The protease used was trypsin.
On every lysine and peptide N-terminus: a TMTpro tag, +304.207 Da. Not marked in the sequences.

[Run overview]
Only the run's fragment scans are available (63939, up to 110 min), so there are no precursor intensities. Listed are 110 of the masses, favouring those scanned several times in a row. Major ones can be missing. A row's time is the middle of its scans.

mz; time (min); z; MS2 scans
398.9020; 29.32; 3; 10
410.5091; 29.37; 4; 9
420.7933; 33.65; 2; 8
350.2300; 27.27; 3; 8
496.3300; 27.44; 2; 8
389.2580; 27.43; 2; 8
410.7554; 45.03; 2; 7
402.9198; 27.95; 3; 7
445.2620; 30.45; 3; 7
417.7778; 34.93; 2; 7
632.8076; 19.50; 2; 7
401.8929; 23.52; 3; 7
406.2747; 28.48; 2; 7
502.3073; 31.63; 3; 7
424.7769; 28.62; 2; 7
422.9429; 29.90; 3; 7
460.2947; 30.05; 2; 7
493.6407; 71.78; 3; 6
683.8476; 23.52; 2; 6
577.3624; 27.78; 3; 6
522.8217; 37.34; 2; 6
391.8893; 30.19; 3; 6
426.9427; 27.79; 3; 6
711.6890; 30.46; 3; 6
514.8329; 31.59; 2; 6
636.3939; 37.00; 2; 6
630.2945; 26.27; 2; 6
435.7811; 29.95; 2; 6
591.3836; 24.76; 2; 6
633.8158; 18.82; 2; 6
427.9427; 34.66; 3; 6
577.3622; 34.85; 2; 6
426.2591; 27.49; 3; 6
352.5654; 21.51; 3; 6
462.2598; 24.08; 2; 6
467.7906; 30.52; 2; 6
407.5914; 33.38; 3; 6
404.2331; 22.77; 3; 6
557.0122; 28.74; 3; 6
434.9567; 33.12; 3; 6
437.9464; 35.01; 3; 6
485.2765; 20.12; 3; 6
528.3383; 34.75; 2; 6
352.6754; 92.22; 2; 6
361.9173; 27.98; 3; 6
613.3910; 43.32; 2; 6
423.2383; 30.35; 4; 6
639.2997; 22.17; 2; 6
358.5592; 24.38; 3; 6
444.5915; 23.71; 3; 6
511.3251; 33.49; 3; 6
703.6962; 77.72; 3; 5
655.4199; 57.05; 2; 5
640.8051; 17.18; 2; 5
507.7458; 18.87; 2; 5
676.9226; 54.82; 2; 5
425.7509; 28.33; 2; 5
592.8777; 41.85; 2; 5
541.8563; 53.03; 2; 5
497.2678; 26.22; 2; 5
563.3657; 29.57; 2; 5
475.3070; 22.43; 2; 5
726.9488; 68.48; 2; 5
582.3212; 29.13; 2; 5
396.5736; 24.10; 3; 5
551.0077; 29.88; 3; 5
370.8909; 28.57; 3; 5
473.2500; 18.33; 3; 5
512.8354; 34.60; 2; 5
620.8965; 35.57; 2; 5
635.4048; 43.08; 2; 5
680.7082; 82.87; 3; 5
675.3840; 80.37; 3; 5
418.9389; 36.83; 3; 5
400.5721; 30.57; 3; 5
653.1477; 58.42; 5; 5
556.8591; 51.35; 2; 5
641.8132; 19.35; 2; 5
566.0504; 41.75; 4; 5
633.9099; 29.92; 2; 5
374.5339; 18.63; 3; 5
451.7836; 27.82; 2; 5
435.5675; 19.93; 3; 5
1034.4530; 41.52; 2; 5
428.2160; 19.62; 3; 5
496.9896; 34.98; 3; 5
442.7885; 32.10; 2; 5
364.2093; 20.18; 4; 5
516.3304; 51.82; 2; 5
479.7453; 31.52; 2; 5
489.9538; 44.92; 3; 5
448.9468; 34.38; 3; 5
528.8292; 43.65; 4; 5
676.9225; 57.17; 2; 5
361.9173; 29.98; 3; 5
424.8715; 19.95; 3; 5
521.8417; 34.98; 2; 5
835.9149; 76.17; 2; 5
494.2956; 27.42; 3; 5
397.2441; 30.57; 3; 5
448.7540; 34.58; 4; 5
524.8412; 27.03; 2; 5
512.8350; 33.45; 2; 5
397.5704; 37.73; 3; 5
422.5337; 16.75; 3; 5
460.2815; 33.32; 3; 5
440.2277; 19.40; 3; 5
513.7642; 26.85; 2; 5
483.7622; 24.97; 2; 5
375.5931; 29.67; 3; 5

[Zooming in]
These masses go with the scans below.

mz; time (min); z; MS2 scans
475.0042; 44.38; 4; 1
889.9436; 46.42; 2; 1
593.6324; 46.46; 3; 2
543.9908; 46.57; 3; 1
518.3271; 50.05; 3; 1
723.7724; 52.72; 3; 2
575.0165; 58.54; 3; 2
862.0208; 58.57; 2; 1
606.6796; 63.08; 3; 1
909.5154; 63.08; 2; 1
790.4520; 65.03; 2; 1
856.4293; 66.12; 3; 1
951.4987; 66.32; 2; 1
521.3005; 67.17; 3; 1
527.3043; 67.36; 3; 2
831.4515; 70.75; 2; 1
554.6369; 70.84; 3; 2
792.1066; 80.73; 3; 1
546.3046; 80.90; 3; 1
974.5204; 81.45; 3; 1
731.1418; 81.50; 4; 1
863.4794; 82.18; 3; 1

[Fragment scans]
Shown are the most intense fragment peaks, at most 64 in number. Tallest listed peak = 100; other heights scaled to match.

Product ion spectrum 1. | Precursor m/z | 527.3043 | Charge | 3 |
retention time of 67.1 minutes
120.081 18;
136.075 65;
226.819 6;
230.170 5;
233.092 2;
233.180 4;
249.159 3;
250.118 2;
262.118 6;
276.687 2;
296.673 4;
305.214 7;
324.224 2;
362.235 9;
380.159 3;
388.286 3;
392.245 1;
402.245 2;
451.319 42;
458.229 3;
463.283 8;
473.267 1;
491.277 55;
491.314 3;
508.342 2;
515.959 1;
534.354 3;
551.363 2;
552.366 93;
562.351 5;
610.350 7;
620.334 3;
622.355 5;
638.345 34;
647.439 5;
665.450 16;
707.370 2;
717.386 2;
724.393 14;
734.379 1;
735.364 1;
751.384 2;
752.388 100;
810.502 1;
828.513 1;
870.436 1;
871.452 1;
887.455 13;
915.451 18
Candidate sequences:
- GEFNYLTK: confident, 99%
Fragment matches: 120.08 (immonium F), 136.08 (immonium Y), 262.12 (internal FN), 276.69 (y2++), 305.21 (cleaved tag), 324.22 (y3-H2O++), 362.24 (b1), 451.32 (y1), 463.28 (a2), 473.27 (b2-H2O), 491.28 (b2), 534.35 (y2-H2O), 552.37 (y2), 610.35 (a3), 620.33 (b3-H2O), 638.35 (b3), 647.44 (y3-H2O), 665.45 (y3), 724.39 (a4), 734.38 (b4-H2O), 735.36 (b4-NH3), 752.39 (b4), 810.50 (y4-H2O), 828.51 (y4), 887.46 (a5), 915.45 (b5)

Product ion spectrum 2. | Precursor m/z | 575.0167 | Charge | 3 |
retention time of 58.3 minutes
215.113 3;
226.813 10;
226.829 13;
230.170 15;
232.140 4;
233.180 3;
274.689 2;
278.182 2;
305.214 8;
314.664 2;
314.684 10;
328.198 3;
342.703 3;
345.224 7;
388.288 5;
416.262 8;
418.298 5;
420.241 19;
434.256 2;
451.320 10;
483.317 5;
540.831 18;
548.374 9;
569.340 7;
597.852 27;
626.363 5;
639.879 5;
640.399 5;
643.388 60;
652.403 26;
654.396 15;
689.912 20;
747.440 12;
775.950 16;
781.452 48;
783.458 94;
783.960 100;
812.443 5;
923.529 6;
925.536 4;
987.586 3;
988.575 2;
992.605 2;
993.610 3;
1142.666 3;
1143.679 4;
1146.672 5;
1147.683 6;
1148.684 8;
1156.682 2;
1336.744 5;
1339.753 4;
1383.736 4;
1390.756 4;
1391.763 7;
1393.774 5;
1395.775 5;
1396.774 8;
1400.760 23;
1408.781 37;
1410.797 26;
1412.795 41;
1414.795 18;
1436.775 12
Candidate sequences:
- DLKDNIALGR: confident, 99%
Fragment matches: 215.11 (y2-NH3), 232.14 (y2), 305.21 (cleaved tag), 328.20 (y3-NH3), 345.22 (y3), 416.26 (y4), 420.24 (b1), 483.32 (b3++), 540.83 (b4++), 569.34 (precursor-NH3+++), 597.85 (b5++), 626.36 (y6-NH3), 643.39 (y6), 652.40 (y9++), 654.40 (b6++), 689.91 (b7++)

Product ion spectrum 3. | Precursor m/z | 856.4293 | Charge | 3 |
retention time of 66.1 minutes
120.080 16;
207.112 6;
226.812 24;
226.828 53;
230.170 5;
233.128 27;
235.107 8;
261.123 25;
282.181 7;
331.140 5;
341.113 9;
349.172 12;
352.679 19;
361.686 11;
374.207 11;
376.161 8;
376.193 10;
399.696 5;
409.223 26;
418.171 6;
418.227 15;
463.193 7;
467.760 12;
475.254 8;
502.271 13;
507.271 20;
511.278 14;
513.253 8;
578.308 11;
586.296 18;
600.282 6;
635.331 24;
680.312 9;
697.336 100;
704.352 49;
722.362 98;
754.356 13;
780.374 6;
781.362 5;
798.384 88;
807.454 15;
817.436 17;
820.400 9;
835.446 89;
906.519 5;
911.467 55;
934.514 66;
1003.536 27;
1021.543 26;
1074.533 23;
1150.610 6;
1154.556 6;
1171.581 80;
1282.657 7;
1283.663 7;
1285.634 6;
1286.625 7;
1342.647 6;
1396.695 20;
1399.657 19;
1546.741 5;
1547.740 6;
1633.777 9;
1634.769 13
Candidate sequences:
- SDAGSLVSFGGNPYITPSHSNR: confident, 99%
Fragment matches: 120.08 (immonium F), 207.11 (internal SF-CO), 233.13 (internal PY-CO), 235.11 (internal SF), 261.12 (internal PY), 349.17 (y6++), 374.21 (internal PYI), 376.16 (internal FGGN), 376.19 (y3), 399.70 (y7++), 475.25 (internal PYIT), 507.27 (b2), 513.25 (y4), 578.31 (b3), 586.30 (y10++), 600.28 (y5), 635.33 (b4), 680.31 (y6-NH3), 697.34 (y6), 704.35 (b5-H2O), 722.36 (b5), 780.37 (y7-H2O), 781.36 (y7-NH3), 798.38 (y7), 807.45 (a6), 817.44 (b6-H2O), 835.45 (b6), 906.52 (a7), 911.47 (y8), 934.51 (b7), 1003.54 (b8-H2O), 1021.54 (b8), 1074.53 (y9), 1150.61 (b9-H2O), 1154.56 (y10-NH3), 1171.58 (y10), 1282.66 (b11), 1283.66 (b11 isotope), 1285.63 (y11), 1342.65 (y12), 1396.70 (b12), 1399.66 (y13), 1546.74 (y14), 1547.74 (y14 isotope), 1633.78 (y15), 1634.77 (y15 isotope)

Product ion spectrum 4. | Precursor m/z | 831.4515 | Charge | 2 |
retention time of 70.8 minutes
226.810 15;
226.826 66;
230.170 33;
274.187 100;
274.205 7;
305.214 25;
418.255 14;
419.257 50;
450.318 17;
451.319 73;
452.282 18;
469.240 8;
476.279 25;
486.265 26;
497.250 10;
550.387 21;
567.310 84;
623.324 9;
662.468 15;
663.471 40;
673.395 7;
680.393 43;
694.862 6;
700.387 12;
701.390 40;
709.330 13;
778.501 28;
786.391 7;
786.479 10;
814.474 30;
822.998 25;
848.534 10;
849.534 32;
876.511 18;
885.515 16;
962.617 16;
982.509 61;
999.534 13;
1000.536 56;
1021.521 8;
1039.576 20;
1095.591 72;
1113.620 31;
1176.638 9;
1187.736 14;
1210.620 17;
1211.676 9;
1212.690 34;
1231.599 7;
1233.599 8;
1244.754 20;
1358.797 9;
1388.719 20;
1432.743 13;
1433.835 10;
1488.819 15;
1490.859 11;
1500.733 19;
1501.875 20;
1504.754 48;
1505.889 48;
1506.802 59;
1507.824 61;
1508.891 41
Candidate sequences:
- FDIPVYHPDVR: confident, 99%
Fragment matches: 274.19 (y2), 305.21 (cleaved tag), 452.28 (b1), 469.24 (y4-NH3), 486.27 (y4), 497.25 (internal PVYH), 567.31 (b2), 623.32 (y5), 680.39 (b3), 694.86 (b9++), 709.33 (internal PVYHPD), 786.39 (y6), 876.51 (b5), 982.51 (y8), 1039.58 (b6), 1095.59 (y9), 1176.64 (b7), 1210.62 (y10), 1388.72 (b9)
Probable co-eluting peptide: NGPQLADLVK (2+, m/z 832.00): 451.32 (y1), 476.28 (b2), 550.39 (y2), 663.47 (y3), 701.39 (b4), 778.50 (y4), 814.47 (b5), 849.53 (y5), 885.52 (b6), 962.62 (y6), 1000.54 (b7), 1113.62 (b8), 1187.74 (y8), 1212.69 (b9), 1244.75 (y9)

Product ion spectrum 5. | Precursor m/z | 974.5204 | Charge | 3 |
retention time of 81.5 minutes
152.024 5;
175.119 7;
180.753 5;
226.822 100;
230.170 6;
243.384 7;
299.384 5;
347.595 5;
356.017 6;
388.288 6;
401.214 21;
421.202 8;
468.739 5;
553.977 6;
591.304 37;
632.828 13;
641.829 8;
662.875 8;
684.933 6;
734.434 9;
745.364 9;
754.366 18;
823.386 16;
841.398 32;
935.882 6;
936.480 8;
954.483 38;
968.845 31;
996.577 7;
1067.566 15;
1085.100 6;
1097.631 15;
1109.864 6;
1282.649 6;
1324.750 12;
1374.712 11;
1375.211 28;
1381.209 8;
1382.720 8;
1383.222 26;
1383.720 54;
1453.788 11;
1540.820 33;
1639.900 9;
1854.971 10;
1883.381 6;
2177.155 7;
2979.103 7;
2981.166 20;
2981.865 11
Candidate sequences:
- GNDYSILNTVSENLTYKPER: confident, 99%
Fragment matches: 175.12 (y1), 401.21 (y3), 591.30 (b3), 662.88 (y8++), 754.37 (b4), 823.39 (b5-H2O), 841.40 (b5), 936.48 (b6-H2O), 954.48 (b6), 968.85 (precursor-NH3+++), 996.58 (y5), 1067.57 (b7), 1097.63 (y6), 1282.65 (b9), 1324.75 (y8), 1453.79 (y9), 1540.82 (y10), 1639.90 (y11), 1854.97 (y13)

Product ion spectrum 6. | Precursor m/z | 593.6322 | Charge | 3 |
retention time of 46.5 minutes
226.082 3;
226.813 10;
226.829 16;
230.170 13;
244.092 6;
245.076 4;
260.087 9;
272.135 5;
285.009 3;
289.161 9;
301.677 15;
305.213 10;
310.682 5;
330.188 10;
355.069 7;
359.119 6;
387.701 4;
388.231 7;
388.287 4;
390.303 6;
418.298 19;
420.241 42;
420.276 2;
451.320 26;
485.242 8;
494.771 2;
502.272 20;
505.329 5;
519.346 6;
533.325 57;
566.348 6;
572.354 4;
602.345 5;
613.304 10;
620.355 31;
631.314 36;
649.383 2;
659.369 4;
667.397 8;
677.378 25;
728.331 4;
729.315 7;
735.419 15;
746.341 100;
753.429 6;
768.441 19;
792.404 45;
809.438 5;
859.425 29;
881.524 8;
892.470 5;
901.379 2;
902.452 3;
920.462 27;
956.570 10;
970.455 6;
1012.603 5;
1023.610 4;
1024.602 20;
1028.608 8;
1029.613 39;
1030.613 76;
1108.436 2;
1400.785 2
Candidate sequences:
- DISGDQIDENVNR: confident, 99%
Fragment matches: 244.09 (internal DQ), 245.08 (internal DE), 260.09 (internal SGD), 272.14 (y2-NH3), 289.16 (y2), 305.21 (cleaved tag), 359.12 (internal DEN), 388.23 (y3), 420.24 (b1), 485.24 (y4-NH3), 502.27 (y4), 505.33 (a2), 533.33 (b2), 602.35 (b3-H2O), 613.30 (y5-H2O), 620.36 (b3), 631.31 (y5), 649.38 (a4), 659.37 (b4-H2O), 677.38 (b4), 728.33 (y6-H2O), 729.32 (y6-NH3), 746.34 (y6), 792.40 (b5), 859.43 (y7), 892.47 (a6), 902.45 (b6-H2O), 920.46 (b6), 970.46 (y8-NH3)

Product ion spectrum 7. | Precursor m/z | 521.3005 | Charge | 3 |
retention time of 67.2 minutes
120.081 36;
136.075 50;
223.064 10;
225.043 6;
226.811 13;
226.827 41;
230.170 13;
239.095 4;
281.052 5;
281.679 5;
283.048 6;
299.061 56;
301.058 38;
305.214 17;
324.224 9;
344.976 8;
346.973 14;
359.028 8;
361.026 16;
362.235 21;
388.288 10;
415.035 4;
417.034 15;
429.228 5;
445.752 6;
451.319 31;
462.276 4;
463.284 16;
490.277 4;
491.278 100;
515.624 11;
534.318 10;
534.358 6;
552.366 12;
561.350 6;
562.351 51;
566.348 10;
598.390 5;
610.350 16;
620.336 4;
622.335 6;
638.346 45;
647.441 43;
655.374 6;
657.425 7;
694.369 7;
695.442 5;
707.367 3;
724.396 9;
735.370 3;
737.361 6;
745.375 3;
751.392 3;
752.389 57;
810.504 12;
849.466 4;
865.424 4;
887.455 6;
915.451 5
Against scan 1, this peptide measures about 18.01 Da lighter. Recurring here: scan 1's b1, b2, b3, b4, b5 and y1. Shifted by that mass: that scan's y2 to 534.36, y3 to 647.44, y4 to 810.50.
Candidate sequences:
- GEFNYLT(-h2o)K: leaning, 75%
- another sequence or form: doubtful, 25%
Fragment matches: 120.08 (immonium F), 136.08 (immonium Y), 305.21 (cleaved tag), 324.22 (y3++), 362.24 (b1), 451.32 (y1), 463.28 (a2), 491.28 (b2), 515.62 (precursor-NH3+++), 534.36 (y2), 610.35 (a3), 620.34 (b3-H2O), 638.35 (b3), 647.44 (y3), 724.40 (a4), 735.37 (b4-NH3), 752.39 (b4), 810.50 (y4), 887.46 (a5), 915.45 (b5)

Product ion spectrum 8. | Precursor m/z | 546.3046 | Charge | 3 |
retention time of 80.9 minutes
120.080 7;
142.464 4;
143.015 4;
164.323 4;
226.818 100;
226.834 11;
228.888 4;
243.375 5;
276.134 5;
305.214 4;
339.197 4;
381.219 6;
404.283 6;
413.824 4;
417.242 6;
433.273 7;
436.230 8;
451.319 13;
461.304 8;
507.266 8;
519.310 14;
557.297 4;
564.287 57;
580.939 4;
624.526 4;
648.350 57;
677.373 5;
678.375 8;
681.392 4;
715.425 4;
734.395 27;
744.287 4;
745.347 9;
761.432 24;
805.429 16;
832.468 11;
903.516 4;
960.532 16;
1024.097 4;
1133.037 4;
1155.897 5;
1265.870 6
Candidate sequences:
- VDELAAGIGAFGGR: fairly confident, 95%
Fragment matches: 120.08 (immonium F), 276.13 (internal GAF), 305.21 (cleaved tag), 339.20 (y7++), 404.28 (b1), 436.23 (y4), 507.27 (y5), 519.31 (b2), 564.29 (y6), 648.35 (b3), 677.37 (y7), 734.40 (y8), 761.43 (b4), 805.43 (y9), 832.47 (b5), 903.52 (b6), 960.53 (b7)

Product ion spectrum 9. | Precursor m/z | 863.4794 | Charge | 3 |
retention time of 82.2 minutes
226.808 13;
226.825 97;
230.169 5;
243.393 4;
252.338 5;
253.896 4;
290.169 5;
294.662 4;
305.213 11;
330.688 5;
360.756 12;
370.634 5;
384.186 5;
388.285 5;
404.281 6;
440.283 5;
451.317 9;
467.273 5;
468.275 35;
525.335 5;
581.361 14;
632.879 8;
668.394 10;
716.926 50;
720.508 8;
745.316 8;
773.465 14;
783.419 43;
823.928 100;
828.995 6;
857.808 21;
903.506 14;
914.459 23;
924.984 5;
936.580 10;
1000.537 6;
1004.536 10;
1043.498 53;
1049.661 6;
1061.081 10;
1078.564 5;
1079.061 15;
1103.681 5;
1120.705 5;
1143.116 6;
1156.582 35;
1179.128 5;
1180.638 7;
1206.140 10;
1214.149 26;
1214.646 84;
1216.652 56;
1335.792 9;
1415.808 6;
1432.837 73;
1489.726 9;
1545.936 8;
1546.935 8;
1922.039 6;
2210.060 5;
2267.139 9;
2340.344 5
Candidate sequences:
- YLSDMELPAGSAISELRK: confident, 99%
Fragment matches: 305.21 (cleaved tag), 360.76 (y3++), 384.19 (internal PAGSA), 440.28 (a1), 451.32 (y1), 468.28 (b1), 525.34 (y6++), 581.36 (b2), 632.88 (y9++), 668.39 (b3), 716.93 (y11++), 720.51 (y3), 773.47 (y12++), 783.42 (b4), 857.81 (precursor-NH3+++), 903.51 (y14++), 914.46 (b5), 936.58 (y5), 1004.54 (y16++), 1043.50 (b6), 1049.66 (y6), 1061.08 (y17++), 1103.68 (y7-NH3), 1120.71 (y7), 1156.58 (b7), 1335.79 (y10), 1415.81 (y11-NH3), 1432.84 (y11), 1545.94 (y12), 1546.94 (y12 isotope)

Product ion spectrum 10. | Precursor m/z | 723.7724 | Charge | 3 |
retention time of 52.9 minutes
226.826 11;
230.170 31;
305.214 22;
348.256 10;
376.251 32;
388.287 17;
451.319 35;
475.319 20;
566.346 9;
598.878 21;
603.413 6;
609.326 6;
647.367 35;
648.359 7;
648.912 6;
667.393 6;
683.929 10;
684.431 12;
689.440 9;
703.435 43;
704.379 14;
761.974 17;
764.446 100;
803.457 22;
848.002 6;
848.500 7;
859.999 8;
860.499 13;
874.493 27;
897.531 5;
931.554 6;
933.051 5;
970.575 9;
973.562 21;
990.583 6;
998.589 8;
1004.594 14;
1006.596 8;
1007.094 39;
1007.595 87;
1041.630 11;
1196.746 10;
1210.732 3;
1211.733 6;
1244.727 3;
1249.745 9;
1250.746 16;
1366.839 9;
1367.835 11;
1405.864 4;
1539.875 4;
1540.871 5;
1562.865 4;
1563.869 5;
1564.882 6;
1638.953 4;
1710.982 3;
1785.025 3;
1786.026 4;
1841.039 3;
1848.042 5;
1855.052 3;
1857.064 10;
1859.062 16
Candidate sequences:
- AVGDGVAVKPTDK: confident, 99%
Fragment matches: 305.21 (cleaved tag), 348.26 (a1), 376.25 (b1), 451.32 (y1), 475.32 (b2), 566.35 (y2), 598.88 (y5++), 603.41 (internal AVK), 647.37 (b4), 667.39 (y3), 683.93 (y7++), 684.43 (y7++ isotope), 703.44 (b9++), 761.97 (y9++), 764.45 (y4), 803.46 (b6), 848.00 (y11++), 848.50 (y11++ isotope), 860.00 (b12++), 860.50 (b12++ isotope), 874.49 (b7), 897.53 (y12++), 973.56 (b8), 1196.75 (y5), 1405.86 (b9)

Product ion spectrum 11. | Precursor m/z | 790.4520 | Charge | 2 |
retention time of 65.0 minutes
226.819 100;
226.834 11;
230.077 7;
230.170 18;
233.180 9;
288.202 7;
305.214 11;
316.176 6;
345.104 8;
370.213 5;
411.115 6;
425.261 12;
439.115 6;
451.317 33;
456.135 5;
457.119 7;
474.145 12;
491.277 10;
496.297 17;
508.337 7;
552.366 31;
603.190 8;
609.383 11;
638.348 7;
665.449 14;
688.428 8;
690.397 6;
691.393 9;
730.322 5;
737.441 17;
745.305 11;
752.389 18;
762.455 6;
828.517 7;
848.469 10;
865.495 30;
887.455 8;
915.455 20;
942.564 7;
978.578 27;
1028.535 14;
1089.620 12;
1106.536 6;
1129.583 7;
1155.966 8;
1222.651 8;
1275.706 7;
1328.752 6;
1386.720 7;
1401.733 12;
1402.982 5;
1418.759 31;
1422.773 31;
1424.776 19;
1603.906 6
The same neutral mass as scan 1, at another charge, but 2 min earlier. Shared peaks include that scan's b2, b3, b4, b5, y1, y2, y3 and y4.
Candidate sequences:
- GEFNYLTK: confident, 99%
Fragment matches: 305.21 (cleaved tag), 451.32 (y1), 491.28 (b2), 552.37 (y2), 638.35 (b3), 665.45 (y3), 752.39 (b4), 828.52 (y4), 887.46 (a5), 915.46 (b5), 942.56 (y5), 1028.54 (b6), 1089.62 (y6), 1129.58 (b7)

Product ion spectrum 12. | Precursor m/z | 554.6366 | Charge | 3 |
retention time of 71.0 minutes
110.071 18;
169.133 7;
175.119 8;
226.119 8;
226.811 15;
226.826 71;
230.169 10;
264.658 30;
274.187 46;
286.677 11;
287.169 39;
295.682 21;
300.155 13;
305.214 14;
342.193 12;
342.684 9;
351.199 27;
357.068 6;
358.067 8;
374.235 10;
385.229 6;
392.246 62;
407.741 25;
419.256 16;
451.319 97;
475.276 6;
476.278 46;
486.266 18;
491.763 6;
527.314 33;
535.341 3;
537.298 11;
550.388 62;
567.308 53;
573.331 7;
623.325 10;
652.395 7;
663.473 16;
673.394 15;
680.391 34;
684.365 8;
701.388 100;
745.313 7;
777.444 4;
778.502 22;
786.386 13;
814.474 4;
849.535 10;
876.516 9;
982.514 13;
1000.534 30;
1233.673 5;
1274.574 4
The same neutral mass as scan 4, in a different charge state and at about the same time. The peaks in common include scan 4's b2, b3, b5, y2, y4, y5, y6 and y8.
Candidate sequences:
- FDIPVYHPDVR: confident, 99%
Fragment matches: 110.07 (immonium H), 175.12 (y1), 274.19 (y2), 305.21 (cleaved tag), 486.27 (y4), 567.31 (b2), 623.33 (y5), 652.40 (a3), 680.39 (b3), 777.44 (b4), 786.39 (y6), 876.52 (b5), 982.51 (y8)
Probable co-eluting peptide: NGPQLADLVK (3+, m/z 555.00): 451.32 (y1), 476.28 (b2), 550.39 (y2), 573.33 (b3), 663.47 (y3), 701.39 (b4), 778.50 (y4), 814.47 (b5), 849.54 (y5), 1000.53 (b7)

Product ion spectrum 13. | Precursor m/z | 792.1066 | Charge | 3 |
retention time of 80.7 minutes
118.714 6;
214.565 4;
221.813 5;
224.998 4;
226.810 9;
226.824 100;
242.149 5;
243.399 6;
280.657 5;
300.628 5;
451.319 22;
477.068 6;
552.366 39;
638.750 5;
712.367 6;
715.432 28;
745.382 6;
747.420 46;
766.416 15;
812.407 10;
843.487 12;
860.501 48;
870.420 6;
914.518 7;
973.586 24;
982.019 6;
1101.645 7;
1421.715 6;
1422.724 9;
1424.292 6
Candidate sequences:
- LAEEILQGTSNAQYTK: confident, 99%
Fragment matches: 242.15 (internal LQ), 451.32 (y1), 552.37 (y2), 715.43 (y3), 747.42 (b4), 843.49 (y4), 860.50 (b5), 914.52 (y5), 973.59 (b6), 1101.65 (b7)

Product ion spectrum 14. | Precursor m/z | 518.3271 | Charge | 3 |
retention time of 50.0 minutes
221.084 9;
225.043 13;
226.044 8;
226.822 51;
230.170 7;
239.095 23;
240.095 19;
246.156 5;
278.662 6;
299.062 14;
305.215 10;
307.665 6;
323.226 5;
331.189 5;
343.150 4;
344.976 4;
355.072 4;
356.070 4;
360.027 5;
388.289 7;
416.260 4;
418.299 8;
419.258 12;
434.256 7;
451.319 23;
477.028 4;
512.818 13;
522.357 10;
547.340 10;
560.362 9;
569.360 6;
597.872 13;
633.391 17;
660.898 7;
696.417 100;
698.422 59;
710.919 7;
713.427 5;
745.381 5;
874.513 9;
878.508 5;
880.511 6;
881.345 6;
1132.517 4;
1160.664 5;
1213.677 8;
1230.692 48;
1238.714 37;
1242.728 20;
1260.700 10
Candidate sequences:
- ESAKLGALR: leaning, 70%
- another sequence or form: doubtful, 30%
Fragment matches: 305.22 (cleaved tag), 416.26 (y4), 434.26 (b1), 512.82 (b4++), 560.36 (y8++), 569.36 (b5++), 597.87 (b6++), 633.39 (b7++)

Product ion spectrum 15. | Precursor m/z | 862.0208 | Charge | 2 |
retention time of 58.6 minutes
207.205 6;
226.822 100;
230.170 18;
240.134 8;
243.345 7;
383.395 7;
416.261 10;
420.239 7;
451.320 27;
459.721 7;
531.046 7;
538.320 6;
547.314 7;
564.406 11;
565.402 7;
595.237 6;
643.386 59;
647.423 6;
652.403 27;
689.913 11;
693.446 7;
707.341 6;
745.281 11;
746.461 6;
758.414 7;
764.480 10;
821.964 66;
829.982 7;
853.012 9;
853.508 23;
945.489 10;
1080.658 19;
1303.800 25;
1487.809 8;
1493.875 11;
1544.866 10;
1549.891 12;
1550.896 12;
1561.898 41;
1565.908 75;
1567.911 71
Same neutral mass as scan 2, at another charge and at about the same time. The peaks in common include scan 2's b1, b7++, y4, y6 and y9++.
Candidate sequences:
- DLKDNIALGR: confident, 98%
Fragment matches: 416.26 (y4), 420.24 (b1), 643.39 (y6), 652.40 (y9++), 689.91 (b7++), 746.46 (b8++), 758.41 (y7), 853.01 (precursor-H2O++), 853.51 (precursor-NH3++), 1080.66 (b4), 1303.80 (y9)

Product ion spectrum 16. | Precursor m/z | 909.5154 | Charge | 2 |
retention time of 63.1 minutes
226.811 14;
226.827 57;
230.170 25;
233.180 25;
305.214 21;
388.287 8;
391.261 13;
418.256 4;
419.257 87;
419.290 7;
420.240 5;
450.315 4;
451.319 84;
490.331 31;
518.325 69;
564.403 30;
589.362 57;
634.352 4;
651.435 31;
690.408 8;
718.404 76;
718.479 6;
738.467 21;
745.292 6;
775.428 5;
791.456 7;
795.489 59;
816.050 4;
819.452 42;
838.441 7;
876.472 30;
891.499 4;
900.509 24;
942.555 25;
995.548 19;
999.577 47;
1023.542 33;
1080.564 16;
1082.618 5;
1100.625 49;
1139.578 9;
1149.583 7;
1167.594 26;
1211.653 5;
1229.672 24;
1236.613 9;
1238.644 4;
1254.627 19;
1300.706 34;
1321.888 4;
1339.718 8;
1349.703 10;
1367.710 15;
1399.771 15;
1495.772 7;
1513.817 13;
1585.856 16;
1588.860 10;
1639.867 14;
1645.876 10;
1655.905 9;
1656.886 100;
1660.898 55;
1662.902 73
Candidate sequences:
- NVAETGFGSSLK: confident, 99%
Fragment matches: 305.21 (cleaved tag), 391.26 (a1), 419.26 (b1), 451.32 (y1), 490.33 (a2), 518.33 (b2), 564.40 (y2), 589.36 (b3), 651.44 (y3), 690.41 (a4), 718.40 (b4), 738.47 (y4), 791.46 (a5), 795.49 (y5), 819.45 (b5), 876.47 (b6), 900.51 (precursor-H2O++), 942.56 (y6), 995.55 (a7), 999.58 (y7), 1023.54 (b7), 1080.56 (b8), 1082.62 (y8-H2O), 1100.63 (y8), 1149.58 (b9-H2O), 1167.59 (b9), 1211.65 (y9-H2O), 1229.67 (y9), 1236.61 (b10-H2O), 1254.63 (b10), 1300.71 (y10), 1339.72 (a11), 1349.70 (b11-H2O), 1367.71 (b11), 1399.77 (y11)

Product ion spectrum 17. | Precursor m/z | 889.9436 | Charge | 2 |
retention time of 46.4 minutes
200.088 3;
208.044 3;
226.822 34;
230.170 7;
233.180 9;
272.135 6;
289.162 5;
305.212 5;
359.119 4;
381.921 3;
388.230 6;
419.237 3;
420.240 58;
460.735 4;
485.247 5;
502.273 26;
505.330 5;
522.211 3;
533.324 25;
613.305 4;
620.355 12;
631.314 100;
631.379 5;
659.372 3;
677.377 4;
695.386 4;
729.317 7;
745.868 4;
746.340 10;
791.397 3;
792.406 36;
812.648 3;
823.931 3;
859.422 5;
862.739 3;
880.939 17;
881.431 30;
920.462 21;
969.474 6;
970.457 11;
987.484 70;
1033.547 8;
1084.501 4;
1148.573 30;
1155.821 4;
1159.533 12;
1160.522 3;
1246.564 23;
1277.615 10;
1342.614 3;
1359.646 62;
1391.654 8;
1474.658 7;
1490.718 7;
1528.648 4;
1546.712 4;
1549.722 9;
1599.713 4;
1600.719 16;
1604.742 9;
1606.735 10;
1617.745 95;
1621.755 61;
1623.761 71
The same neutral mass as scan 6, at another charge and at about the same time. The peaks in common include scan 6's b5, b6, y2, y3, y4, y5, y6 and y7.
Candidate sequences:
- DISGDQIDENVNR: confident, 99%
Fragment matches: 272.14 (y2-NH3), 289.16 (y2), 305.21 (cleaved tag), 359.12 (internal DEN), 388.23 (y3), 420.24 (b1), 485.25 (y4-NH3), 502.27 (y4), 505.33 (a2), 533.32 (b2), 613.31 (y5-H2O), 620.36 (b3), 631.31 (y5), 659.37 (b4-H2O), 677.38 (b4), 729.32 (y6-NH3), 746.34 (y6), 792.41 (b5), 859.42 (y7), 880.94 (precursor-H2O++), 881.43 (precursor-NH3++), 920.46 (b6), 969.47 (y8-H2O), 970.46 (y8-NH3), 987.48 (y8), 1033.55 (b7), 1084.50 (y9-H2O), 1148.57 (b8), 1159.53 (y10), 1246.56 (y11), 1277.62 (b9), 1342.61 (y12-NH3), 1359.65 (y12), 1391.65 (b10), 1490.72 (b11)

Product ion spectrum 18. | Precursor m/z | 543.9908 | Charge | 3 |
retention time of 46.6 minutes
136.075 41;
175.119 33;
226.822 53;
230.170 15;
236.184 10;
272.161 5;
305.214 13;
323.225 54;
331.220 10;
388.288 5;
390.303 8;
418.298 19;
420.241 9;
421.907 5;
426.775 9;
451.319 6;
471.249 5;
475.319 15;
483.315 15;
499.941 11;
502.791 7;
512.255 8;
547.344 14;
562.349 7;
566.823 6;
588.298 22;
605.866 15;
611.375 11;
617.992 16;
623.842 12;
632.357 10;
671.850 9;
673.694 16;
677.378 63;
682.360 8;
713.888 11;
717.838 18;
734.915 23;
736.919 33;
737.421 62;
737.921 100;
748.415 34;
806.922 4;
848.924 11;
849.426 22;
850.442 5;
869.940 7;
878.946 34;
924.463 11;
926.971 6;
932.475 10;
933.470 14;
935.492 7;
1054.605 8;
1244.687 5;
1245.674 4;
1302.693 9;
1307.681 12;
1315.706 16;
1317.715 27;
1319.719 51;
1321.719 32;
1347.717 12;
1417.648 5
Candidate sequences:
- DKLQQYAR: fairly confident, 90%
Fragment matches: 136.08 (immonium Y), 175.12 (y1), 305.21 (cleaved tag), 420.24 (b1), 426.78 (b2++), 483.32 (b3++), 547.34 (b4++), 605.87 (y7++), 611.38 (b5++)

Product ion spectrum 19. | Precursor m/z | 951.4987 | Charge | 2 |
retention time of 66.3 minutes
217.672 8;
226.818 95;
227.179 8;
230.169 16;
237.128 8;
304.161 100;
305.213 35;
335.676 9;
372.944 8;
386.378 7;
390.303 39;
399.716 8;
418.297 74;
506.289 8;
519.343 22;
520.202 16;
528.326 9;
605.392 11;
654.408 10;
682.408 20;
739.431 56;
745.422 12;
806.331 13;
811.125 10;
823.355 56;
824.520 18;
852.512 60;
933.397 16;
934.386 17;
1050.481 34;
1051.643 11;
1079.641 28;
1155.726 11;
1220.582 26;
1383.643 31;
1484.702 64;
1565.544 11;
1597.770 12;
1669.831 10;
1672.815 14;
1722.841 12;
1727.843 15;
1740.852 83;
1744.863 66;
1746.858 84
Candidate sequences:
- ITYGIVQPGSYDER: confident, 99%
Fragment matches: 304.16 (y2), 305.21 (cleaved tag), 390.30 (a1), 418.30 (b1), 519.34 (b2), 520.20 (internal PGSYD), 654.41 (a3), 682.41 (b3), 739.43 (b4), 806.33 (y7-NH3), 823.36 (y7), 824.52 (a5), 852.51 (b5), 933.40 (y8-H2O), 934.39 (y8-NH3), 1050.48 (y9), 1051.64 (a7), 1079.64 (b7), 1220.58 (y11), 1383.64 (y12), 1484.70 (y13)

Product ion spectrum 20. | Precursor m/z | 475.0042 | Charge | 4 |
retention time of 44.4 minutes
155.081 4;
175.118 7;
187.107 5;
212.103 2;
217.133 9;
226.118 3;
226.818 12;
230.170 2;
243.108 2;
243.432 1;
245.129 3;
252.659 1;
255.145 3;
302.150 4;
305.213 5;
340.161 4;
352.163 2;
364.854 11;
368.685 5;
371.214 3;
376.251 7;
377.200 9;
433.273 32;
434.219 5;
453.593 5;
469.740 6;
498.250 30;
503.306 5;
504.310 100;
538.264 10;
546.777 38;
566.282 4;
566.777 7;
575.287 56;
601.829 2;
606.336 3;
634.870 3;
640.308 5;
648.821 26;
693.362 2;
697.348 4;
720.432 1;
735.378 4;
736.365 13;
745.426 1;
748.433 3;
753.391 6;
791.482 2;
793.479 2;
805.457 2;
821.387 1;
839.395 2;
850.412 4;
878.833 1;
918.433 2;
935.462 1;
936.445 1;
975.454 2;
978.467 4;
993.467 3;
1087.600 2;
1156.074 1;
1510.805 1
Candidate sequences: unassigned

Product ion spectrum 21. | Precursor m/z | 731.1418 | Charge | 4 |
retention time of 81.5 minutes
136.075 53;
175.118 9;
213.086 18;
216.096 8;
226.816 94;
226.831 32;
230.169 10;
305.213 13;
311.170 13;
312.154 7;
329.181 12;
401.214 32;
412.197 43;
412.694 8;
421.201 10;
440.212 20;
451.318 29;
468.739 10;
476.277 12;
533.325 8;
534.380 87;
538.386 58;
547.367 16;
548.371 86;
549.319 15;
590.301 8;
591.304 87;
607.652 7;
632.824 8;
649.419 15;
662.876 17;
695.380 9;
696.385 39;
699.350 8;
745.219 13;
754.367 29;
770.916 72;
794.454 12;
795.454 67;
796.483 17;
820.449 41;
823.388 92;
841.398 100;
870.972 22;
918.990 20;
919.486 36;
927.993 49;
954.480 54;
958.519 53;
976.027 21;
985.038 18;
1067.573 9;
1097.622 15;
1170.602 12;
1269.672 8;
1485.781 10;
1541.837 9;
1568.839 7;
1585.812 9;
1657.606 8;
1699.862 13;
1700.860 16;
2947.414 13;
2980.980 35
The same neutral mass as scan 5, in a different charge state and at about the same time. Shared peaks include scan 5's b4, b5, b6, b7, y1, y3, y6 and y8++.
Candidate sequences:
- GNDYSILNTVSENLTYKPER: confident, 99%
Fragment matches: 136.08 (immonium Y), 175.12 (y1), 216.10 (internal NT), 305.21 (cleaved tag), 311.17 (internal LNT-H2O), 329.18 (internal LNT), 401.21 (y3), 476.28 (b2), 549.32 (y6++), 591.30 (b3), 662.88 (y8++), 754.37 (b4), 770.92 (y10++), 820.45 (y11++), 823.39 (b5-H2O), 841.40 (b5), 870.97 (y12++), 918.99 (y13-H2O++), 919.49 (y13-NH3++), 927.99 (y13++), 954.48 (b6), 976.03 (y14-NH3++), 1067.57 (b7), 1097.62 (y6)
Probable co-eluting peptide: DIYVYPNVQFTPK (3+, m/z 731.41): 451.32 (y1), 533.33 (b2), 548.37 (y2), 649.42 (y3), 696.39 (b3), 795.45 (b4), 796.48 (y4), 958.52 (b5)

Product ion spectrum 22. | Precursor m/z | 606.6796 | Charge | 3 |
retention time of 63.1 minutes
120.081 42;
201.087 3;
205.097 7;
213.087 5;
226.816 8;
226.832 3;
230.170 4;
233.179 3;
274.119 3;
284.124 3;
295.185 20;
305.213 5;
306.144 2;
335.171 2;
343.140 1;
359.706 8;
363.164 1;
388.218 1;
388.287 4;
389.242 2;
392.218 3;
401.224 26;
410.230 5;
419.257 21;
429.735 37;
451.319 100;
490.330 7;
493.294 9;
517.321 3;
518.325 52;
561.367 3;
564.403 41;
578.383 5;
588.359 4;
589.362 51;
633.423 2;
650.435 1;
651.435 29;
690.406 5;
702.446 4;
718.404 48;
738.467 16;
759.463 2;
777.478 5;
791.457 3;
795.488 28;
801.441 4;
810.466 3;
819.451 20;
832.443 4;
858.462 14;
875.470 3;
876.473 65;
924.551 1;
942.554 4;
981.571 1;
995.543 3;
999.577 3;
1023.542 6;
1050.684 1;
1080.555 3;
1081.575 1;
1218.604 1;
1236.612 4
The same neutral mass as scan 16, in a different charge state and at about the same time. Shared peaks include that scan's b8, y1, y2, y3, y4, y5, y6 and y7.
Candidate sequences:
- NVAETGFGSSLK: confident, 99%
Fragment matches: 120.08 (immonium F), 201.09 (internal AE), 205.10 (internal GF), 305.21 (cleaved tag), 306.14 (internal TGF), 363.16 (internal TGFG), 389.24 (y5-H2O++), 419.26 (b1), 451.32 (y1), 490.33 (a2), 518.33 (b2), 561.37 (a3), 564.40 (y2), 589.36 (b3), 633.42 (y3-H2O), 651.44 (y3), 690.41 (a4), 718.40 (b4), 738.47 (y4), 777.48 (y5-H2O), 791.46 (a5), 795.49 (y5), 801.44 (b5-H2O), 819.45 (b5), 858.46 (b6-H2O), 876.47 (b6), 924.55 (y6-H2O), 942.55 (y6), 981.57 (y7-H2O), 995.54 (a7), 999.58 (y7), 1023.54 (b7), 1080.56 (b8), 1236.61 (b10-H2O)

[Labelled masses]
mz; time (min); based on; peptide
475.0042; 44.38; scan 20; unlabelled
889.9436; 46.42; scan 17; DISGDQIDENVNR
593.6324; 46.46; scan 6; DISGDQIDENVNR
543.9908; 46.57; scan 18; DKLQQYAR
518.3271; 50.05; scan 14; ESAKLGALR (uncertain)
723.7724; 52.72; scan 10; AVGDGVAVKPTDK
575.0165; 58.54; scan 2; DLKDNIALGR
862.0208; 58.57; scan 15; DLKDNIALGR
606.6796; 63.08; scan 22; NVAETGFGSSLK
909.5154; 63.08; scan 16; NVAETGFGSSLK
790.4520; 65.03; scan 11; GEFNYLTK
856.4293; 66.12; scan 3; SDAGSLVSFGGNPYITPSHSNR
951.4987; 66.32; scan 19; ITYGIVQPGSYDER
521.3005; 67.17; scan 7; GEFNYLT(-h2o)K (uncertain)
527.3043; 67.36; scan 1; GEFNYLTK
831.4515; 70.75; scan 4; FDIPVYHPDVR
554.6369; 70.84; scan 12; FDIPVYHPDVR
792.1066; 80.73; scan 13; LAEEILQGTSNAQYTK
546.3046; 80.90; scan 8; VDELAAGIGAFGGR
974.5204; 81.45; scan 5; GNDYSILNTVSENLTYKPER
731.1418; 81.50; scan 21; GNDYSILNTVSENLTYKPER
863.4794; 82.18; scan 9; YLSDMELPAGSAISELRK